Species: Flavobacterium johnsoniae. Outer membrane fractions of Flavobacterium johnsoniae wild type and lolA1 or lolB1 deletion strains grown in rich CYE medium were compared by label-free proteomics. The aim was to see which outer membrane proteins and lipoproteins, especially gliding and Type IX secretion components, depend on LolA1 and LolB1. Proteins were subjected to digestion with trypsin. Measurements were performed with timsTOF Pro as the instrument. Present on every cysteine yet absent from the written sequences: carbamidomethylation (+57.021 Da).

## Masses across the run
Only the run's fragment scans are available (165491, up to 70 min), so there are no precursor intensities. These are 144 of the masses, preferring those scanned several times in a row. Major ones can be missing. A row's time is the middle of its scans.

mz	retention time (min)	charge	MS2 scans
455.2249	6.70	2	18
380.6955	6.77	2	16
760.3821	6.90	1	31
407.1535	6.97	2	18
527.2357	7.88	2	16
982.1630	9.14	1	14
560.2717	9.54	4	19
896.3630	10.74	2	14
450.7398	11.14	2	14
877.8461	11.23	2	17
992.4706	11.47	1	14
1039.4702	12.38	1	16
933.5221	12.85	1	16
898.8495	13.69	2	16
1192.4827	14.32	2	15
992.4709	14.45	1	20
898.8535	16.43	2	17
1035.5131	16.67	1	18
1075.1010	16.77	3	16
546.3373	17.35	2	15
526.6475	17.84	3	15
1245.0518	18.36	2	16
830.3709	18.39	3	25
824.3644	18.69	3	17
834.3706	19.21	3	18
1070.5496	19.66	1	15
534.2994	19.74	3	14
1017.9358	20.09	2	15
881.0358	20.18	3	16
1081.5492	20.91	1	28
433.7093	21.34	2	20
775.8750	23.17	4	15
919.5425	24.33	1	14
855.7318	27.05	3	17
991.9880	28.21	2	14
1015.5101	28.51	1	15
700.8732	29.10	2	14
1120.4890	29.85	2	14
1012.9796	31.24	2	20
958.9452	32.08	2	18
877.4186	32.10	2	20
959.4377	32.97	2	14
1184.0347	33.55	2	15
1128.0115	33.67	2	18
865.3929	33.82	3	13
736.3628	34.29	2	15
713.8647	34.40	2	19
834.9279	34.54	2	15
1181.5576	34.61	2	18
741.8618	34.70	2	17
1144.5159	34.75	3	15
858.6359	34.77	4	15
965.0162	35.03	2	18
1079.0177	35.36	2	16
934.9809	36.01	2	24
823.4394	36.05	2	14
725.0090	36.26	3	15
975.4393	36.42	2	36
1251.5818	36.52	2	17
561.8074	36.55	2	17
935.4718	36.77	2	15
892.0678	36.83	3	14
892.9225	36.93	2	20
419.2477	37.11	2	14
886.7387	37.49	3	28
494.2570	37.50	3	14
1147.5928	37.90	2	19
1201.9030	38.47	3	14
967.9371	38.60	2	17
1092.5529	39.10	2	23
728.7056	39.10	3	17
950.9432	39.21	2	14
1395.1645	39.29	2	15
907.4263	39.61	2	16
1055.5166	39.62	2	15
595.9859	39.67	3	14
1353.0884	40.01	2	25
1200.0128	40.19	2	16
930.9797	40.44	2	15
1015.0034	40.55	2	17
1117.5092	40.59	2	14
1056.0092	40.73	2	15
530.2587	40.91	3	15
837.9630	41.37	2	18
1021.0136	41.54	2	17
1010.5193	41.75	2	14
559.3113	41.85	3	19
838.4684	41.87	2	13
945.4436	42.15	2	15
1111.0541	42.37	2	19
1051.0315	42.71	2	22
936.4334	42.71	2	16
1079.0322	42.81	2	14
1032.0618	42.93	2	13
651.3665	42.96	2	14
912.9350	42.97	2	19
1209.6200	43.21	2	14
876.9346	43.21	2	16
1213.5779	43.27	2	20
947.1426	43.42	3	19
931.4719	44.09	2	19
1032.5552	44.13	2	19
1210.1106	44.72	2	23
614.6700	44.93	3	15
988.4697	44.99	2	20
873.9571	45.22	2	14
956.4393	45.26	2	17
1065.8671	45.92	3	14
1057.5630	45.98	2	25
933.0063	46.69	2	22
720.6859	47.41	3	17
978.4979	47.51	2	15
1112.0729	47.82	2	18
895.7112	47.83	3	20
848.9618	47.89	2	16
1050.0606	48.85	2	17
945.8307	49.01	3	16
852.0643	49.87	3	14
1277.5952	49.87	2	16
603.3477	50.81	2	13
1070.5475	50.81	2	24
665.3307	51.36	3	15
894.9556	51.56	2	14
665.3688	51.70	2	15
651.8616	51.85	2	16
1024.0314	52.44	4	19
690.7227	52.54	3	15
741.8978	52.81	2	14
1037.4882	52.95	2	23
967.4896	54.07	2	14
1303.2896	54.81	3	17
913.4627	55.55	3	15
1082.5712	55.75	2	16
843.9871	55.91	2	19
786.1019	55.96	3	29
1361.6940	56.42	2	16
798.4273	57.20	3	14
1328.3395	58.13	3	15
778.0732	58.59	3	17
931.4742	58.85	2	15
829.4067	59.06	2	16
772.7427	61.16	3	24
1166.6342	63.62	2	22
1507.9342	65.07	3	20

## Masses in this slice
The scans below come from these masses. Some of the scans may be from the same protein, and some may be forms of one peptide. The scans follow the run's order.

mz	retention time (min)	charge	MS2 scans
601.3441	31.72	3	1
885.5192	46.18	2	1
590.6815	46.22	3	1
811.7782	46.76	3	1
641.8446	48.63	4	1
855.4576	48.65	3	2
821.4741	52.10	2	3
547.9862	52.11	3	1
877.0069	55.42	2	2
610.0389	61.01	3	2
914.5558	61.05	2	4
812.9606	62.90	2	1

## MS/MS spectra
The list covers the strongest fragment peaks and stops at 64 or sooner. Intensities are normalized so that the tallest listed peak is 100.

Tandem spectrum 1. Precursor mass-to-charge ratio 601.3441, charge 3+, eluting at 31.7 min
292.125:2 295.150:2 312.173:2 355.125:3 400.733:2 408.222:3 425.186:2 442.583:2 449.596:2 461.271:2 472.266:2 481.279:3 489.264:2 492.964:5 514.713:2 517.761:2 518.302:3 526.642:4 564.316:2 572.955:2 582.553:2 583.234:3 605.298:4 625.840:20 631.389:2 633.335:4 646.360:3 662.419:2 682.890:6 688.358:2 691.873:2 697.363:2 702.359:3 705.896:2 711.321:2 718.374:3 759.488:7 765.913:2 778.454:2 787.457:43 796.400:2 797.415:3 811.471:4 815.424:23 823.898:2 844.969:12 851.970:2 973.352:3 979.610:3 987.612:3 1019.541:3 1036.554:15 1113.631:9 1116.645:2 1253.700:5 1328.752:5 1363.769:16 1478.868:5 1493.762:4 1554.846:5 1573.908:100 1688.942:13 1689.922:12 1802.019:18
Leading candidate: IDPLLHGIKPIENNTK (confidence 99%)
From: PrgI family protein (SAMN05444388_11241, A0A1M5TU18)
Interpreted peaks:
292.125 2 ?
295.150 2 ?
312.173 2 ?
355.125 3 ?
400.733 2 ?
408.222 3 y7(2+)
425.186 2 ?
442.583 2 ?
449.596 2 ?
461.271 2 ?
472.266 2 y8(2+)
481.279 3 ?
489.264 2 ?
492.964 5 ?
514.713 2 ?
517.761 2 ?
518.302 3 ?
526.642 4 ?
564.316 2 ?
572.955 2 ?
582.553 2 ?
583.234 3 ?
605.298 4 y5
625.840 20 y11(2+)
631.389 2 int PLLHGI
633.335 4 ?
646.360 3 ?
662.419 2 ?
682.890 6 ?
688.358 2 ?
691.873 2 ?
697.363 2 ?
702.359 3 ?
705.896 2 ?
711.321 2 ?
718.374 3 y6
759.488 7 ?
765.913 2 ?
778.454 2 y14-18(2+)
787.457 43 y14(2+)
796.400 2 ?
797.415 3 y7-18
811.471 4 ?
815.424 23 y7
823.898 2 ?
844.969 12 y15(2+)
851.970 2 ?
973.352 3 ?
979.610 3 ?
987.612 3 b9
1019.541 3 ?
1036.554 15 ?
1113.631 9 y10
1116.645 2 ?
1253.700 5 ?
1328.752 5 ?
1363.769 16 y12
1478.868 5 ?
1493.762 4 ?
1554.846 5 b14
1573.908 100 y14
1688.942 13 y15
1689.922 12 ?
1802.019 18 p

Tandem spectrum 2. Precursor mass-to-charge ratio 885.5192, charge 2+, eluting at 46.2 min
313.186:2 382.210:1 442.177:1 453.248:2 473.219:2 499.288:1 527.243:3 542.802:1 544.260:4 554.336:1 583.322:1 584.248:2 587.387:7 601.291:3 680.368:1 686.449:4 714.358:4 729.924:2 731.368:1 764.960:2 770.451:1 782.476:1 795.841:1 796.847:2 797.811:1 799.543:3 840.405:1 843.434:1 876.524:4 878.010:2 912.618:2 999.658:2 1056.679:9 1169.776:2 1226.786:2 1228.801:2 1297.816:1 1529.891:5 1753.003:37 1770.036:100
Leading candidate: QLACAGIGSLLVGAALKK (confidence 99%)
From: PrgI family protein (SAMN05444388_11241, A0A1M5TU18)
Interpreted peaks:
313.186 2 b3
382.210 1 ?
442.177 1 ?
453.248 2 ?
473.219 2 b4
499.288 1 ?
527.243 3 ?
542.802 1 ?
544.260 4 b5
554.336 1 ?
583.322 1 ?
584.248 2 b6-17
587.387 7 y6
601.291 3 ?
680.368 1 ?
686.449 4 y7
714.358 4 b7
729.924 2 ?
731.368 1 ?
764.960 2 y16(2+)
770.451 1 ?
782.476 1 ?
795.841 1 ?
796.847 2 ?
797.811 1 ?
799.543 3 y8
840.405 1 b9-18
843.434 1 ?
876.524 4 p-18(2+)
878.010 2 ?
912.618 2 y9
999.658 2 y10
1056.679 9 y11
1169.776 2 y12
1226.786 2 y13
1228.801 2 ?
1297.816 1 y14
1529.891 5 ?
1753.003 37 ?
1770.036 100 p

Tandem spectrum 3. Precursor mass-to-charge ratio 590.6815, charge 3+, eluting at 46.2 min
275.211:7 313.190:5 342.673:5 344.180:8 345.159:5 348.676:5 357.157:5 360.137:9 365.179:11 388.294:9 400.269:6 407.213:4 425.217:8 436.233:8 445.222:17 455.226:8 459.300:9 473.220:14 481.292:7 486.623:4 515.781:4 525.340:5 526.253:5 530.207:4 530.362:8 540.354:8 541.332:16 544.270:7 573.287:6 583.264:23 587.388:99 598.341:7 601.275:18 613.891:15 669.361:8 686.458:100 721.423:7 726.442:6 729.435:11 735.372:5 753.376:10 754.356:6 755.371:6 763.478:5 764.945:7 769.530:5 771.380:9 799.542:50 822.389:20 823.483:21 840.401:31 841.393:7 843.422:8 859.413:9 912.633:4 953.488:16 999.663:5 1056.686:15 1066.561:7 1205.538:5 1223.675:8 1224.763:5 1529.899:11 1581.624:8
The same neutral mass as scan 2, at another charge and at about the same time. Recurring here: scan 2's b4, y6, y7, y8, y9, y10, y11 and y16(2+).
Leading candidate: QLACAGIGSLLVGAALKK (confidence 99%)
From: PrgI family protein (SAMN05444388_11241, A0A1M5TU18)
Interpreted peaks:
275.211 7 y2
313.190 5 b3
342.673 5 ?
344.180 8 ?
345.159 5 int LAC
348.676 5 ?
357.157 5 ?
360.137 9 int ACAG
365.179 11 ?
388.294 9 y3
400.269 6 y8(2+)
407.213 4 ?
425.217 8 ?
436.233 8 ?
445.222 17 a4
455.226 8 ?
459.300 9 ?
473.220 14 b4
481.292 7 ?
486.623 4 y15(3+)
515.781 4 ?
525.340 5 ?
526.253 5 b5-18
530.207 4 ?
530.362 8 y5
540.354 8 ?
541.332 16 ?
544.270 7 ?
573.287 6 a6
583.264 23 b6-18
587.388 99 y6
598.341 7 ?
601.275 18 b6
613.891 15 y13(2+)
669.361 8 ?
686.458 100 y7
721.423 7 ?
726.442 6 ?
729.435 11 y15(2+)
735.372 5 ?
753.376 10 b8-18
754.356 6 b8-17
755.371 6 ?
763.478 5 ?
764.945 7 y16(2+)
769.530 5 ?
771.380 9 b8
799.542 50 y8
822.389 20 ?
823.483 21 ?
840.401 31 b9-18
841.393 7 b9-17
843.422 8 ?
859.413 9 ?
912.633 4 y9
953.488 16 b10-18
999.663 5 y10
1056.686 15 y11
1066.561 7 b11-18
1205.538 5 ?
1223.675 8 ?
1224.763 5 ?
1529.899 11 ?
1581.624 8 ?

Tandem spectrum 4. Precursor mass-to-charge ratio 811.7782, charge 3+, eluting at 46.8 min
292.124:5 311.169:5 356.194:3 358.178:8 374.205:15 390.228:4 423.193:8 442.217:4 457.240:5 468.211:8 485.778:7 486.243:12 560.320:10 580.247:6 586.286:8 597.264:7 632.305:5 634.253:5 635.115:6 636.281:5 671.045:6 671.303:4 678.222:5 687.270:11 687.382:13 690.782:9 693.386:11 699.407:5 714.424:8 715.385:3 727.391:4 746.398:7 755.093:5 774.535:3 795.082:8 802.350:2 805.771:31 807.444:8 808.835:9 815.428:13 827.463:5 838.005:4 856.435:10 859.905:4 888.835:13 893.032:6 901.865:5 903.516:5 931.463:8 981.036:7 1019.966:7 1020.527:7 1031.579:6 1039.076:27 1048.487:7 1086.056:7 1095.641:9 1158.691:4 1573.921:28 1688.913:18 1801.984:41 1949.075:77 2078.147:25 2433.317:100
Relative to scan 1, the neutral mass is about 631.30 Da heavier. The peaks in common include that scan's y7, y14 and y15.
Leading candidate: ENLQFIDPLLHGIKPIENNTK (confidence 90%)
From: PrgI family protein (SAMN05444388_11241, A0A1M5TU18)
Interpreted peaks:
292.124 5 ?
311.169 5 ?
356.194 3 int NLQ
358.178 8 ?
374.205 15 ?
390.228 4 ?
423.193 8 ?
442.217 4 ?
457.240 5 ?
468.211 8 b4-17
485.778 7 ?
486.243 12 ?
560.320 10 ?
580.247 6 ?
586.286 8 ?
597.264 7 ?
632.305 5 b5
634.253 5 ?
635.115 6 ?
636.281 5 ?
671.045 6 ?
671.303 4 ?
678.222 5 ?
687.270 11 ?
687.382 13 ?
690.782 9 ?
693.386 11 ?
699.407 5 ?
714.424 8 ?
715.385 3 ?
727.391 4 b6-18
746.398 7 ?
755.093 5 ?
774.535 3 ?
795.082 8 ?
802.350 2 ?
805.771 31 p-18(3+)
807.444 8 ?
808.835 9 ?
815.428 13 y7
827.463 5 ?
838.005 4 ?
856.435 10 ?
859.905 4 ?
888.835 13 ?
893.032 6 ?
901.865 5 ?
903.516 5 ?
931.463 8 ?
981.036 7 ?
1019.966 7 ?
1020.527 7 ?
1031.579 6 ?
1039.076 27 y18(2+)
1048.487 7 ?
1086.056 7 ?
1095.641 9 ?
1158.691 4 ?
1573.921 28 y14
1688.913 18 y15
1801.984 41 y16
1949.075 77 y17
2078.147 25 ?
2433.317 100 p

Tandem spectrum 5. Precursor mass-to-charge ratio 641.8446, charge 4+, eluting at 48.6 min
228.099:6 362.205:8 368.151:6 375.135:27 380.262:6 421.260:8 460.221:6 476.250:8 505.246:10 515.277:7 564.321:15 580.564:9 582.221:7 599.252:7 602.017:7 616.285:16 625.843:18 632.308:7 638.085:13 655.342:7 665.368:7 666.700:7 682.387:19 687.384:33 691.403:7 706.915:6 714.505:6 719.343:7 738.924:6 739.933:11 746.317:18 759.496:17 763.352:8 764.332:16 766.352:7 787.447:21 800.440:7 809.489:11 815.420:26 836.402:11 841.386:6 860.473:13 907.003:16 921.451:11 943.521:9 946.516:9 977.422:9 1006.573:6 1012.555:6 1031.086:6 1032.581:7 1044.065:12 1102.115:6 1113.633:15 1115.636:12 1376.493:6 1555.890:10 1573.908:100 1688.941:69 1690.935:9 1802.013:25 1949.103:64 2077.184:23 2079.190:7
Relative to scan 4, this peptide measures about 131.04 Da heavier. The peaks in common include that scan's y7, y14, y15, y16 and y17. Moved by the same mass: that scan's b5 to 763.352 (b6 here).
Leading candidate: MENLQFIDPLLHGIKPIENNTK (confidence 99%)
From: PrgI family protein (SAMN05444388_11241, A0A1M5TU18)
Interpreted peaks:
228.099 6 ?
362.205 8 y3
368.151 6 ?
375.135 27 b3
380.262 6 ?
421.260 8 int LLHG
460.221 6 ?
476.250 8 y4
505.246 10 ?
515.277 7 ?
564.321 15 ?
580.564 9 ?
582.221 7 ?
599.252 7 b5-17
602.017 7 ?
616.285 16 b5
625.843 18 y11(2+)
632.308 7 ?
638.085 13 ?
655.342 7 ?
665.368 7 ?
666.700 7 ?
682.387 19 y12(2+)
687.384 33 ?
691.403 7 ?
706.915 6 ?
714.505 6 ?
719.343 7 ?
738.924 6 y13(2+)
739.933 11 ?
746.317 18 b6-17
759.496 17 ?
763.352 8 b6
764.332 16 ?
766.352 7 ?
787.447 21 y14(2+)
800.440 7 ?
809.489 11 ?
815.420 26 y7
836.402 11 ?
841.386 6 ?
860.473 13 ?
907.003 16 ?
921.451 11 ?
943.521 9 y8
946.516 9 ?
977.422 9 ?
1006.573 6 ?
1012.555 6 ?
1031.086 6 ?
1032.581 7 ?
1044.065 12 ?
1102.115 6 ?
1113.633 15 y10
1115.636 12 ?
1376.493 6 ?
1555.890 10 y14-18
1573.908 100 y14
1688.941 69 y15
1690.935 9 ?
1802.013 25 y16
1949.103 64 y17
2077.184 23 y18
2079.190 7 ?

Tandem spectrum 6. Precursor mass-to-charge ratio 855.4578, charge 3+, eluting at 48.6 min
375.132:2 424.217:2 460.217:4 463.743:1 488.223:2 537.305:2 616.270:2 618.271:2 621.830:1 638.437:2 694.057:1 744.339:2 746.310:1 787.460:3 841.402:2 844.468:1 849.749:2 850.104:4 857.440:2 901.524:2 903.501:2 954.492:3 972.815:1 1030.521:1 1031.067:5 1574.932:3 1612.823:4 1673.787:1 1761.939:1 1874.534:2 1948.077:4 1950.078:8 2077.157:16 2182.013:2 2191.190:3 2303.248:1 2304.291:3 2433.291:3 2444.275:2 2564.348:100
The same neutral mass as scan 5, in a different charge state and at about the same time. Shared peaks include scan 5's b3, b5, y14(2+) and y18.
Leading candidate: MENLQFIDPLLHGIKPIENNTK (confidence 90%)
From: PrgI family protein (SAMN05444388_11241, A0A1M5TU18)
Interpreted peaks:
375.132 2 b3
424.217 2 ?
460.217 4 ?
463.743 1 y8-17(2+)
488.223 2 b4
537.305 2 ?
616.270 2 b5
618.271 2 ?
621.830 1 ?
638.437 2 ?
694.057 1 ?
744.339 2 ?
746.310 1 b6-17
787.460 3 y14(2+)
841.402 2 ?
844.468 1 ?
849.749 2 ?
850.104 4 ?
857.440 2 ?
901.524 2 y16(2+)
903.501 2 ?
954.492 3 ?
972.815 1 ?
1030.521 1 ?
1031.067 5 ?
1574.932 3 ?
1612.823 4 ?
1673.787 1 ?
1761.939 1 ?
1874.534 2 ?
1948.077 4 ?
1950.078 8 ?
2077.157 16 y18
2182.013 2 ?
2191.190 3 ?
2303.248 1 ?
2304.291 3 y20
2433.291 3 y21
2444.275 2 ?
2564.348 100 ?

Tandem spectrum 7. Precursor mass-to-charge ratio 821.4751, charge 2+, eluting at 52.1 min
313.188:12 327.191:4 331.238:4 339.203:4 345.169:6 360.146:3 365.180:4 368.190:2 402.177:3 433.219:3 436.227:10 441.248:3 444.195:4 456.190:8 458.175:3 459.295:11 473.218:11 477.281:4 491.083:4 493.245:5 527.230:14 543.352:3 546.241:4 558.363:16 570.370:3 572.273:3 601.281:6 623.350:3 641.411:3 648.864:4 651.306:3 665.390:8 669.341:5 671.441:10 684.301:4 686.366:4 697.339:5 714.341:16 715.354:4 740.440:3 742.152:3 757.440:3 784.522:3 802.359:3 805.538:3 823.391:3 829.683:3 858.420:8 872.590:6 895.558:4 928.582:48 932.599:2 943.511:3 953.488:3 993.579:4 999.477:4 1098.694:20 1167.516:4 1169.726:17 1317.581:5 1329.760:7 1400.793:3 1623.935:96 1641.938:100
Against scan 3, the neutral mass is about 128.09 Da lighter. Recurring here: scan 3's b3, b4 and b6. Shifted by that mass, divided by the ion's charge: that scan's y6 to 459.295 (y5 here), y7 to 558.363 (y6 here), y8 to 671.441 (y7 here), y11 to 928.582 (y10 here), y15(2+) to 665.390 (y14(2+) here).
Leading candidate: QLACAGIGSLLVGAALK (confidence 99%)
From: PrgI family protein (SAMN05444388_11241, A0A1M5TU18)
Interpreted peaks:
313.188 12 b3
327.191 4 ?
331.238 4 y3
339.203 4 ?
345.169 6 ?
360.146 3 ?
365.180 4 ?
368.190 2 ?
402.177 3 ?
433.219 3 ?
436.227 10 ?
441.248 3 ?
444.195 4 ?
456.190 8 b4-17
458.175 3 ?
459.295 11 y5
473.218 11 b4
477.281 4 ?
491.083 4 ?
493.245 5 ?
527.230 14 b5-17
543.352 3 ?
546.241 4 ?
558.363 16 y6
570.370 3 ?
572.273 3 ?
601.281 6 b6
623.350 3 ?
641.411 3 ?
648.864 4 ?
651.306 3 ?
665.390 8 y14(2+)
669.341 5 ?
671.441 10 y7
684.301 4 ?
686.366 4 ?
697.339 5 b7-17
714.341 16 ?
715.354 4 ?
740.440 3 ?
742.152 3 ?
757.440 3 y16(2+)
784.522 3 y8
802.359 3 ?
805.538 3 ?
823.391 3 ?
829.683 3 ?
858.420 8 b9
872.590 6 ?
895.558 4 ?
928.582 48 y10
932.599 2 ?
943.511 3 ?
953.488 3 b10-18
993.579 4 ?
999.477 4 ?
1098.694 20 y12
1167.516 4 ?
1169.726 17 y13
1317.581 5 ?
1329.760 7 y14
1400.793 3 y15
1623.935 96 ?
1641.938 100 p

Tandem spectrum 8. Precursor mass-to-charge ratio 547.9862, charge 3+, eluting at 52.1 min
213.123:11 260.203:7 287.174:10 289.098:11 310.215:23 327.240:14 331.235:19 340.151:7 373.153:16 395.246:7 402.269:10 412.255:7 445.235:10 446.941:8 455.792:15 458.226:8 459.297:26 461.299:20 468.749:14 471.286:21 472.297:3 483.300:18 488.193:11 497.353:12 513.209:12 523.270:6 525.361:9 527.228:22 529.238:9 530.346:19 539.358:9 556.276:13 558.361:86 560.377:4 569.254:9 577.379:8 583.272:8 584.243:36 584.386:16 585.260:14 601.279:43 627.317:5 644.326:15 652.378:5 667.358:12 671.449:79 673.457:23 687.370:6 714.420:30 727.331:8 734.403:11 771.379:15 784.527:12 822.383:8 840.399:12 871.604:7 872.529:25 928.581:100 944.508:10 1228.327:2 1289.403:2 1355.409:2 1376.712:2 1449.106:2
The same neutral mass as scan 7, at another charge and at about the same time. Shared peaks include that scan's b6, y3, y5, y6, y7, y8 and y10.
Leading candidate: QLACAGIGSLLVGAALK (confidence 99%)
From: PrgI family protein (SAMN05444388_11241, A0A1M5TU18)
Interpreted peaks:
213.123 11 ?
260.203 7 ?
287.174 10 ?
289.098 11 int CAG
310.215 23 ?
327.240 14 ?
331.235 19 y3
340.151 7 ?
373.153 16 ?
395.246 7 ?
402.269 10 y4
412.255 7 ?
445.235 10 ?
446.941 8 ?
455.792 15 y10-18(2+)
458.226 8 ?
459.297 26 y5
461.299 20 ?
468.749 14 ?
471.286 21 ?
472.297 3 ?
483.300 18 ?
488.193 11 ?
497.353 12 ?
513.209 12 ?
523.270 6 ?
525.361 9 ?
527.228 22 b5-17
529.238 9 ?
530.346 19 ?
539.358 9 ?
556.276 13 ?
558.361 86 y6
560.377 4 ?
569.254 9 ?
577.379 8 ?
583.272 8 b6-18
584.243 36 b6-17
584.386 16 ?
585.260 14 ?
601.279 43 b6
627.317 5 ?
644.326 15 ?
652.378 5 ?
667.358 12 ?
671.449 79 y7
673.457 23 ?
687.370 6 ?
714.420 30 ?
727.331 8 ?
734.403 11 ?
771.379 15 b8
784.527 12 y8
822.383 8 ?
840.399 12 b9-18
871.604 7 ?
872.529 25 ?
928.581 100 y10
944.508 10 ?
1228.327 2 ?
1289.403 2 ?
1355.409 2 ?
1376.712 2 ?
1449.106 2 ?

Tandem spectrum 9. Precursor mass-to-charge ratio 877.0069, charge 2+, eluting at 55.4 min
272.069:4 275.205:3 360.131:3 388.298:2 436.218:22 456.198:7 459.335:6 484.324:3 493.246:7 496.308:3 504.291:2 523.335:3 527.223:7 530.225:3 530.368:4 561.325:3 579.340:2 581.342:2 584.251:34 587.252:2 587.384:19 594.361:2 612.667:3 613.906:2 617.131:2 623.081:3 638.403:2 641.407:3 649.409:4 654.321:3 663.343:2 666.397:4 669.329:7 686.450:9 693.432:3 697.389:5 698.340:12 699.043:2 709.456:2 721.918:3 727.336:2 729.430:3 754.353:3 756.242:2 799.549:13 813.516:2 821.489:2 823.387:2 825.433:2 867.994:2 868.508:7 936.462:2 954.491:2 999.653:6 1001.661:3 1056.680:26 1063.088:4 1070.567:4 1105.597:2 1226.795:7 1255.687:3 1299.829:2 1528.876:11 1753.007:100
Compared with scan 3, the neutral mass is about 17.02 Da lighter. Shared peaks include that scan's y5, y6, y7, y8, y10, y11, y13(2+) and y15(2+). Moved by the same mass: that scan's b4 to 456.198, b6 to 584.251, b8 to 754.353.
Leading candidate: (pyro)-QLACAGIGSLLVGAALKK (confidence 99%)
From: PrgI family protein (SAMN05444388_11241, A0A1M5TU18)
Interpreted peaks:
272.069 4 ?
275.205 3 y2
360.131 3 int ACAG
388.298 2 y3
436.218 22 ?
456.198 7 b4
459.335 6 y4
484.324 3 ?
493.246 7 ?
496.308 3 ?
504.291 2 ?
523.335 3 ?
527.223 7 b5
530.225 3 ?
530.368 4 y5
561.325 3 ?
579.340 2 ?
581.342 2 ?
584.251 34 b6
587.252 2 ?
587.384 19 y6
594.361 2 ?
612.667 3 ?
613.906 2 y13(2+)
617.131 2 ?
623.081 3 ?
638.403 2 ?
641.407 3 ?
649.409 4 y14(2+)
654.321 3 ?
663.343 2 ?
666.397 4 ?
669.329 7 ?
686.450 9 y7
693.432 3 ?
697.389 5 ?
698.340 12 ?
699.043 2 ?
709.456 2 ?
721.918 3 ?
727.336 2 ?
729.430 3 y15(2+)
754.353 3 b8
756.242 2 ?
799.549 13 y8
813.516 2 ?
821.489 2 y17(2+)
823.387 2 b9-18
825.433 2 ?
867.994 2 p-18(2+)
868.508 7 p-17(2+)
936.462 2 b10-18
954.491 2 ?
999.653 6 y10
1001.661 3 ?
1056.680 26 y11
1063.088 4 ?
1070.567 4 ?
1105.597 2 ?
1226.795 7 y13
1255.687 3 ?
1299.829 2 ?
1528.876 11 y16
1753.007 100 p

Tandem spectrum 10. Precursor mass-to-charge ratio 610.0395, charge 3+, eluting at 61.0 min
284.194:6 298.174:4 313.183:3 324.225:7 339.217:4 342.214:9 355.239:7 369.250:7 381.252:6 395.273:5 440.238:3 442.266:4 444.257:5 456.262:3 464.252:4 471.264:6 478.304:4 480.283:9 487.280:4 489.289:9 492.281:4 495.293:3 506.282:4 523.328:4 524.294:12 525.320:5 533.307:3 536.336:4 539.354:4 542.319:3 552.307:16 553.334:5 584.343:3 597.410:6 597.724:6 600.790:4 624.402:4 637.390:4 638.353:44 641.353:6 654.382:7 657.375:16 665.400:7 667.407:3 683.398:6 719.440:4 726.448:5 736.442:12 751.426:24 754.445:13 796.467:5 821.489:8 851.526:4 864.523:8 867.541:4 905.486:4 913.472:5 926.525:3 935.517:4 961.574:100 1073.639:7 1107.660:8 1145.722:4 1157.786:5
Leading candidate: AAAIVGSLALPLLSAAVYK (confidence 90%)
From: PrgI family protein (SAMN05444388_11241, A0A1M5TU18)
Interpreted peaks:
284.194 6 ?
298.174 4 ?
313.183 3 ?
324.225 7 ?
339.217 4 ?
342.214 9 ?
355.239 7 ?
369.250 7 ?
381.252 6 ?
395.273 5 ?
440.238 3 ?
442.266 4 ?
444.257 5 ?
456.262 3 ?
464.252 4 ?
471.264 6 ?
478.304 4 ?
480.283 9 y4
487.280 4 ?
489.289 9 ?
492.281 4 ?
495.293 3 ?
506.282 4 ?
523.328 4 ?
524.294 12 ?
525.320 5 ?
533.307 3 ?
536.336 4 ?
539.354 4 ?
542.319 3 ?
552.307 16 b7-18
553.334 5 int PLLSAA
584.343 3 ?
597.410 6 ?
597.724 6 ?
600.790 4 ?
624.402 4 ?
637.390 4 ?
638.353 44 y6
641.353 6 ?
654.382 7 ?
657.375 16 ?
665.400 7 b8-18
667.407 3 ?
683.398 6 b8
719.440 4 ?
726.448 5 a9
736.442 12 b9-18
751.426 24 y7
754.445 13 b9
796.467 5 ?
821.489 8 ?
851.526 4 ?
864.523 8 y8
867.541 4 b10
905.486 4 ?
913.472 5 ?
926.525 3 ?
935.517 4 ?
961.574 100 y9
1073.639 7 ?
1107.660 8 ?
1145.722 4 ?
1157.786 5 ?

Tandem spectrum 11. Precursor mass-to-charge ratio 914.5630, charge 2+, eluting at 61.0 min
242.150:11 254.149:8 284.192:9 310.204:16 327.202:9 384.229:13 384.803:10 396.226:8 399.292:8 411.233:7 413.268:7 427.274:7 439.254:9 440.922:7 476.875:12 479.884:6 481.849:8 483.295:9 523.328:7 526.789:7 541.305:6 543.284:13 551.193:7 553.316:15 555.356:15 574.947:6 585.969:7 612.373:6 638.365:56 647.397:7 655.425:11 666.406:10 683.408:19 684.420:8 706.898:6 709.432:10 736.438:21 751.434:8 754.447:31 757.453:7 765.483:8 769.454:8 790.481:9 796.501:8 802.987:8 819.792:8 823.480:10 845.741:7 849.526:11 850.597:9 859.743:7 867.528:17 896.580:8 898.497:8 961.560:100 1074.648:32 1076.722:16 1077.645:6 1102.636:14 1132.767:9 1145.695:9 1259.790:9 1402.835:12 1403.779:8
Same neutral mass as scan 10, at another charge and at about the same time. Shared peaks include scan 10's b8, b9, b10, y7 and y9.
Leading candidate: AAAIVGSLALPLLSAAVYK (confidence 90%)
From: PrgI family protein (SAMN05444388_11241, A0A1M5TU18)
Interpreted peaks:
242.150 11 int AAV
254.149 8 ?
284.192 9 ?
310.204 16 ?
327.202 9 b4
384.229 13 ?
384.803 10 ?
396.226 8 ?
399.292 8 ?
411.233 7 ?
413.268 7 ?
427.274 7 ?
439.254 9 ?
440.922 7 ?
476.875 12 ?
479.884 6 ?
481.849 8 ?
483.295 9 b6
523.328 7 ?
526.789 7 ?
541.305 6 ?
543.284 13 ?
551.193 7 ?
553.316 15 ?
555.356 15 ?
574.947 6 ?
585.969 7 ?
612.373 6 ?
638.365 56 ?
647.397 7 ?
655.425 11 ?
666.406 10 ?
683.408 19 b8
684.420 8 ?
706.898 6 ?
709.432 10 ?
736.438 21 b9-18
751.434 8 y7
754.447 31 b9
757.453 7 ?
765.483 8 ?
769.454 8 ?
790.481 9 ?
796.501 8 ?
802.987 8 ?
819.792 8 ?
823.480 10 ?
845.741 7 ?
849.526 11 b10-18
850.597 9 ?
859.743 7 ?
867.528 17 b10
896.580 8 ?
898.497 8 ?
961.560 100 y9
1074.648 32 y10
1076.722 16 ?
1077.645 6 ?
1102.636 14 ?
1132.767 9 ?
1145.695 9 y11
1259.790 9 b14-18
1402.835 12 y14
1403.779 8 ?

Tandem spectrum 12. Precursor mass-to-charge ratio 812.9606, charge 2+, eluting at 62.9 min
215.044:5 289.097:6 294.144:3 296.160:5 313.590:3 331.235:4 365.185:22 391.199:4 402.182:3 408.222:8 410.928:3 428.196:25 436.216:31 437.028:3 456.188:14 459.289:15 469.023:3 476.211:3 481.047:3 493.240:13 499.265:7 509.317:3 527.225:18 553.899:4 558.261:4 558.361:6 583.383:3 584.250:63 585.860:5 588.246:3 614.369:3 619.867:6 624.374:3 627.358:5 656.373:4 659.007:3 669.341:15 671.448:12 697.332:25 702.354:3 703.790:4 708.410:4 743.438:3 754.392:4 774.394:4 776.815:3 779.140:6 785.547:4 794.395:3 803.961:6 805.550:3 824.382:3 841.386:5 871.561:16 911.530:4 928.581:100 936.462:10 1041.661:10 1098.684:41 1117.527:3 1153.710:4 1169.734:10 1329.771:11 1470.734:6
Relative to scan 7, this peptide measures about 17.03 Da lighter. The peaks in common include that scan's y3, y5, y6, y7, y10, y12, y13 and y14. Shifted by that mass: scan 7's b3 to 296.160, b4 to 456.188, b6 to 584.250, b9 to 841.386.
Leading candidate: (pyro)-QLACAGIGSLLVGAALK (confidence 99%)
From: PrgI family protein (SAMN05444388_11241, A0A1M5TU18)
Interpreted peaks:
215.044 5 ?
289.097 6 int CAG
294.144 3 ?
296.160 5 b3
313.590 3 ?
331.235 4 y3
365.185 22 ?
391.199 4 ?
402.182 3 int CAGI
408.222 8 ?
410.928 3 ?
428.196 25 a4
436.216 31 ?
437.028 3 ?
456.188 14 b4
459.289 15 y5
469.023 3 ?
476.211 3 ?
481.047 3 ?
493.240 13 ?
499.265 7 ?
509.317 3 ?
527.225 18 b5
553.899 4 ?
558.261 4 ?
558.361 6 y6
583.383 3 ?
584.250 63 b6
585.860 5 ?
588.246 3 ?
614.369 3 ?
619.867 6 ?
624.374 3 ?
627.358 5 ?
656.373 4 y14-18(2+)
659.007 3 ?
669.341 15 a7
671.448 12 y7
697.332 25 b7
702.354 3 ?
703.790 4 ?
708.410 4 ?
743.438 3 ?
754.392 4 ?
774.394 4 ?
776.815 3 ?
779.140 6 ?
785.547 4 ?
794.395 3 ?
803.961 6 p-18(2+)
805.550 3 ?
824.382 3 ?
841.386 5 b9
871.561 16 y9
911.530 4 ?
928.581 100 y10
936.462 10 b10-18
1041.661 10 y11
1098.684 41 y12
1117.527 3 ?
1153.710 4 ?
1169.734 10 y13
1329.771 11 y14
1470.734 6 ?

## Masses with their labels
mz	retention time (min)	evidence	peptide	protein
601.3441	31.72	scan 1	IDPLLHGIKPIENNTK	PrgI family protein (A0A1M5TU18)
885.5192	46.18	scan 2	QLACAGIGSLLVGAALKK	PrgI family protein (A0A1M5TU18)
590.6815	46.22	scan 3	QLACAGIGSLLVGAALKK	PrgI family protein (A0A1M5TU18)
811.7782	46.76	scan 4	ENLQFIDPLLHGIKPIENNTK	PrgI family protein (A0A1M5TU18)
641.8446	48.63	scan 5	MENLQFIDPLLHGIKPIENNTK	PrgI family protein (A0A1M5TU18)
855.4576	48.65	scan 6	MENLQFIDPLLHGIKPIENNTK	PrgI family protein (A0A1M5TU18)
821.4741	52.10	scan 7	QLACAGIGSLLVGAALK	PrgI family protein (A0A1M5TU18)
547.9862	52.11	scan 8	QLACAGIGSLLVGAALK	PrgI family protein (A0A1M5TU18)
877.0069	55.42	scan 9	(pyro)-QLACAGIGSLLVGAALKK	PrgI family protein (A0A1M5TU18)
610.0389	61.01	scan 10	AAAIVGSLALPLLSAAVYK	PrgI family protein (A0A1M5TU18)
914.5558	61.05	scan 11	AAAIVGSLALPLLSAAVYK	PrgI family protein (A0A1M5TU18)
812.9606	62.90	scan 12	(pyro)-QLACAGIGSLLVGAALK	PrgI family protein (A0A1M5TU18)

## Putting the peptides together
- Scans 1, 2, 3, 4, 5, 6, 7, 8, 9, 10, 11 and 12: 6 peptides of PrgI family protein (SAMN05444388_11241, A0A1M5TU18). These scans cover residues 1-22, 28-45 and 51-69 of its 74 residues.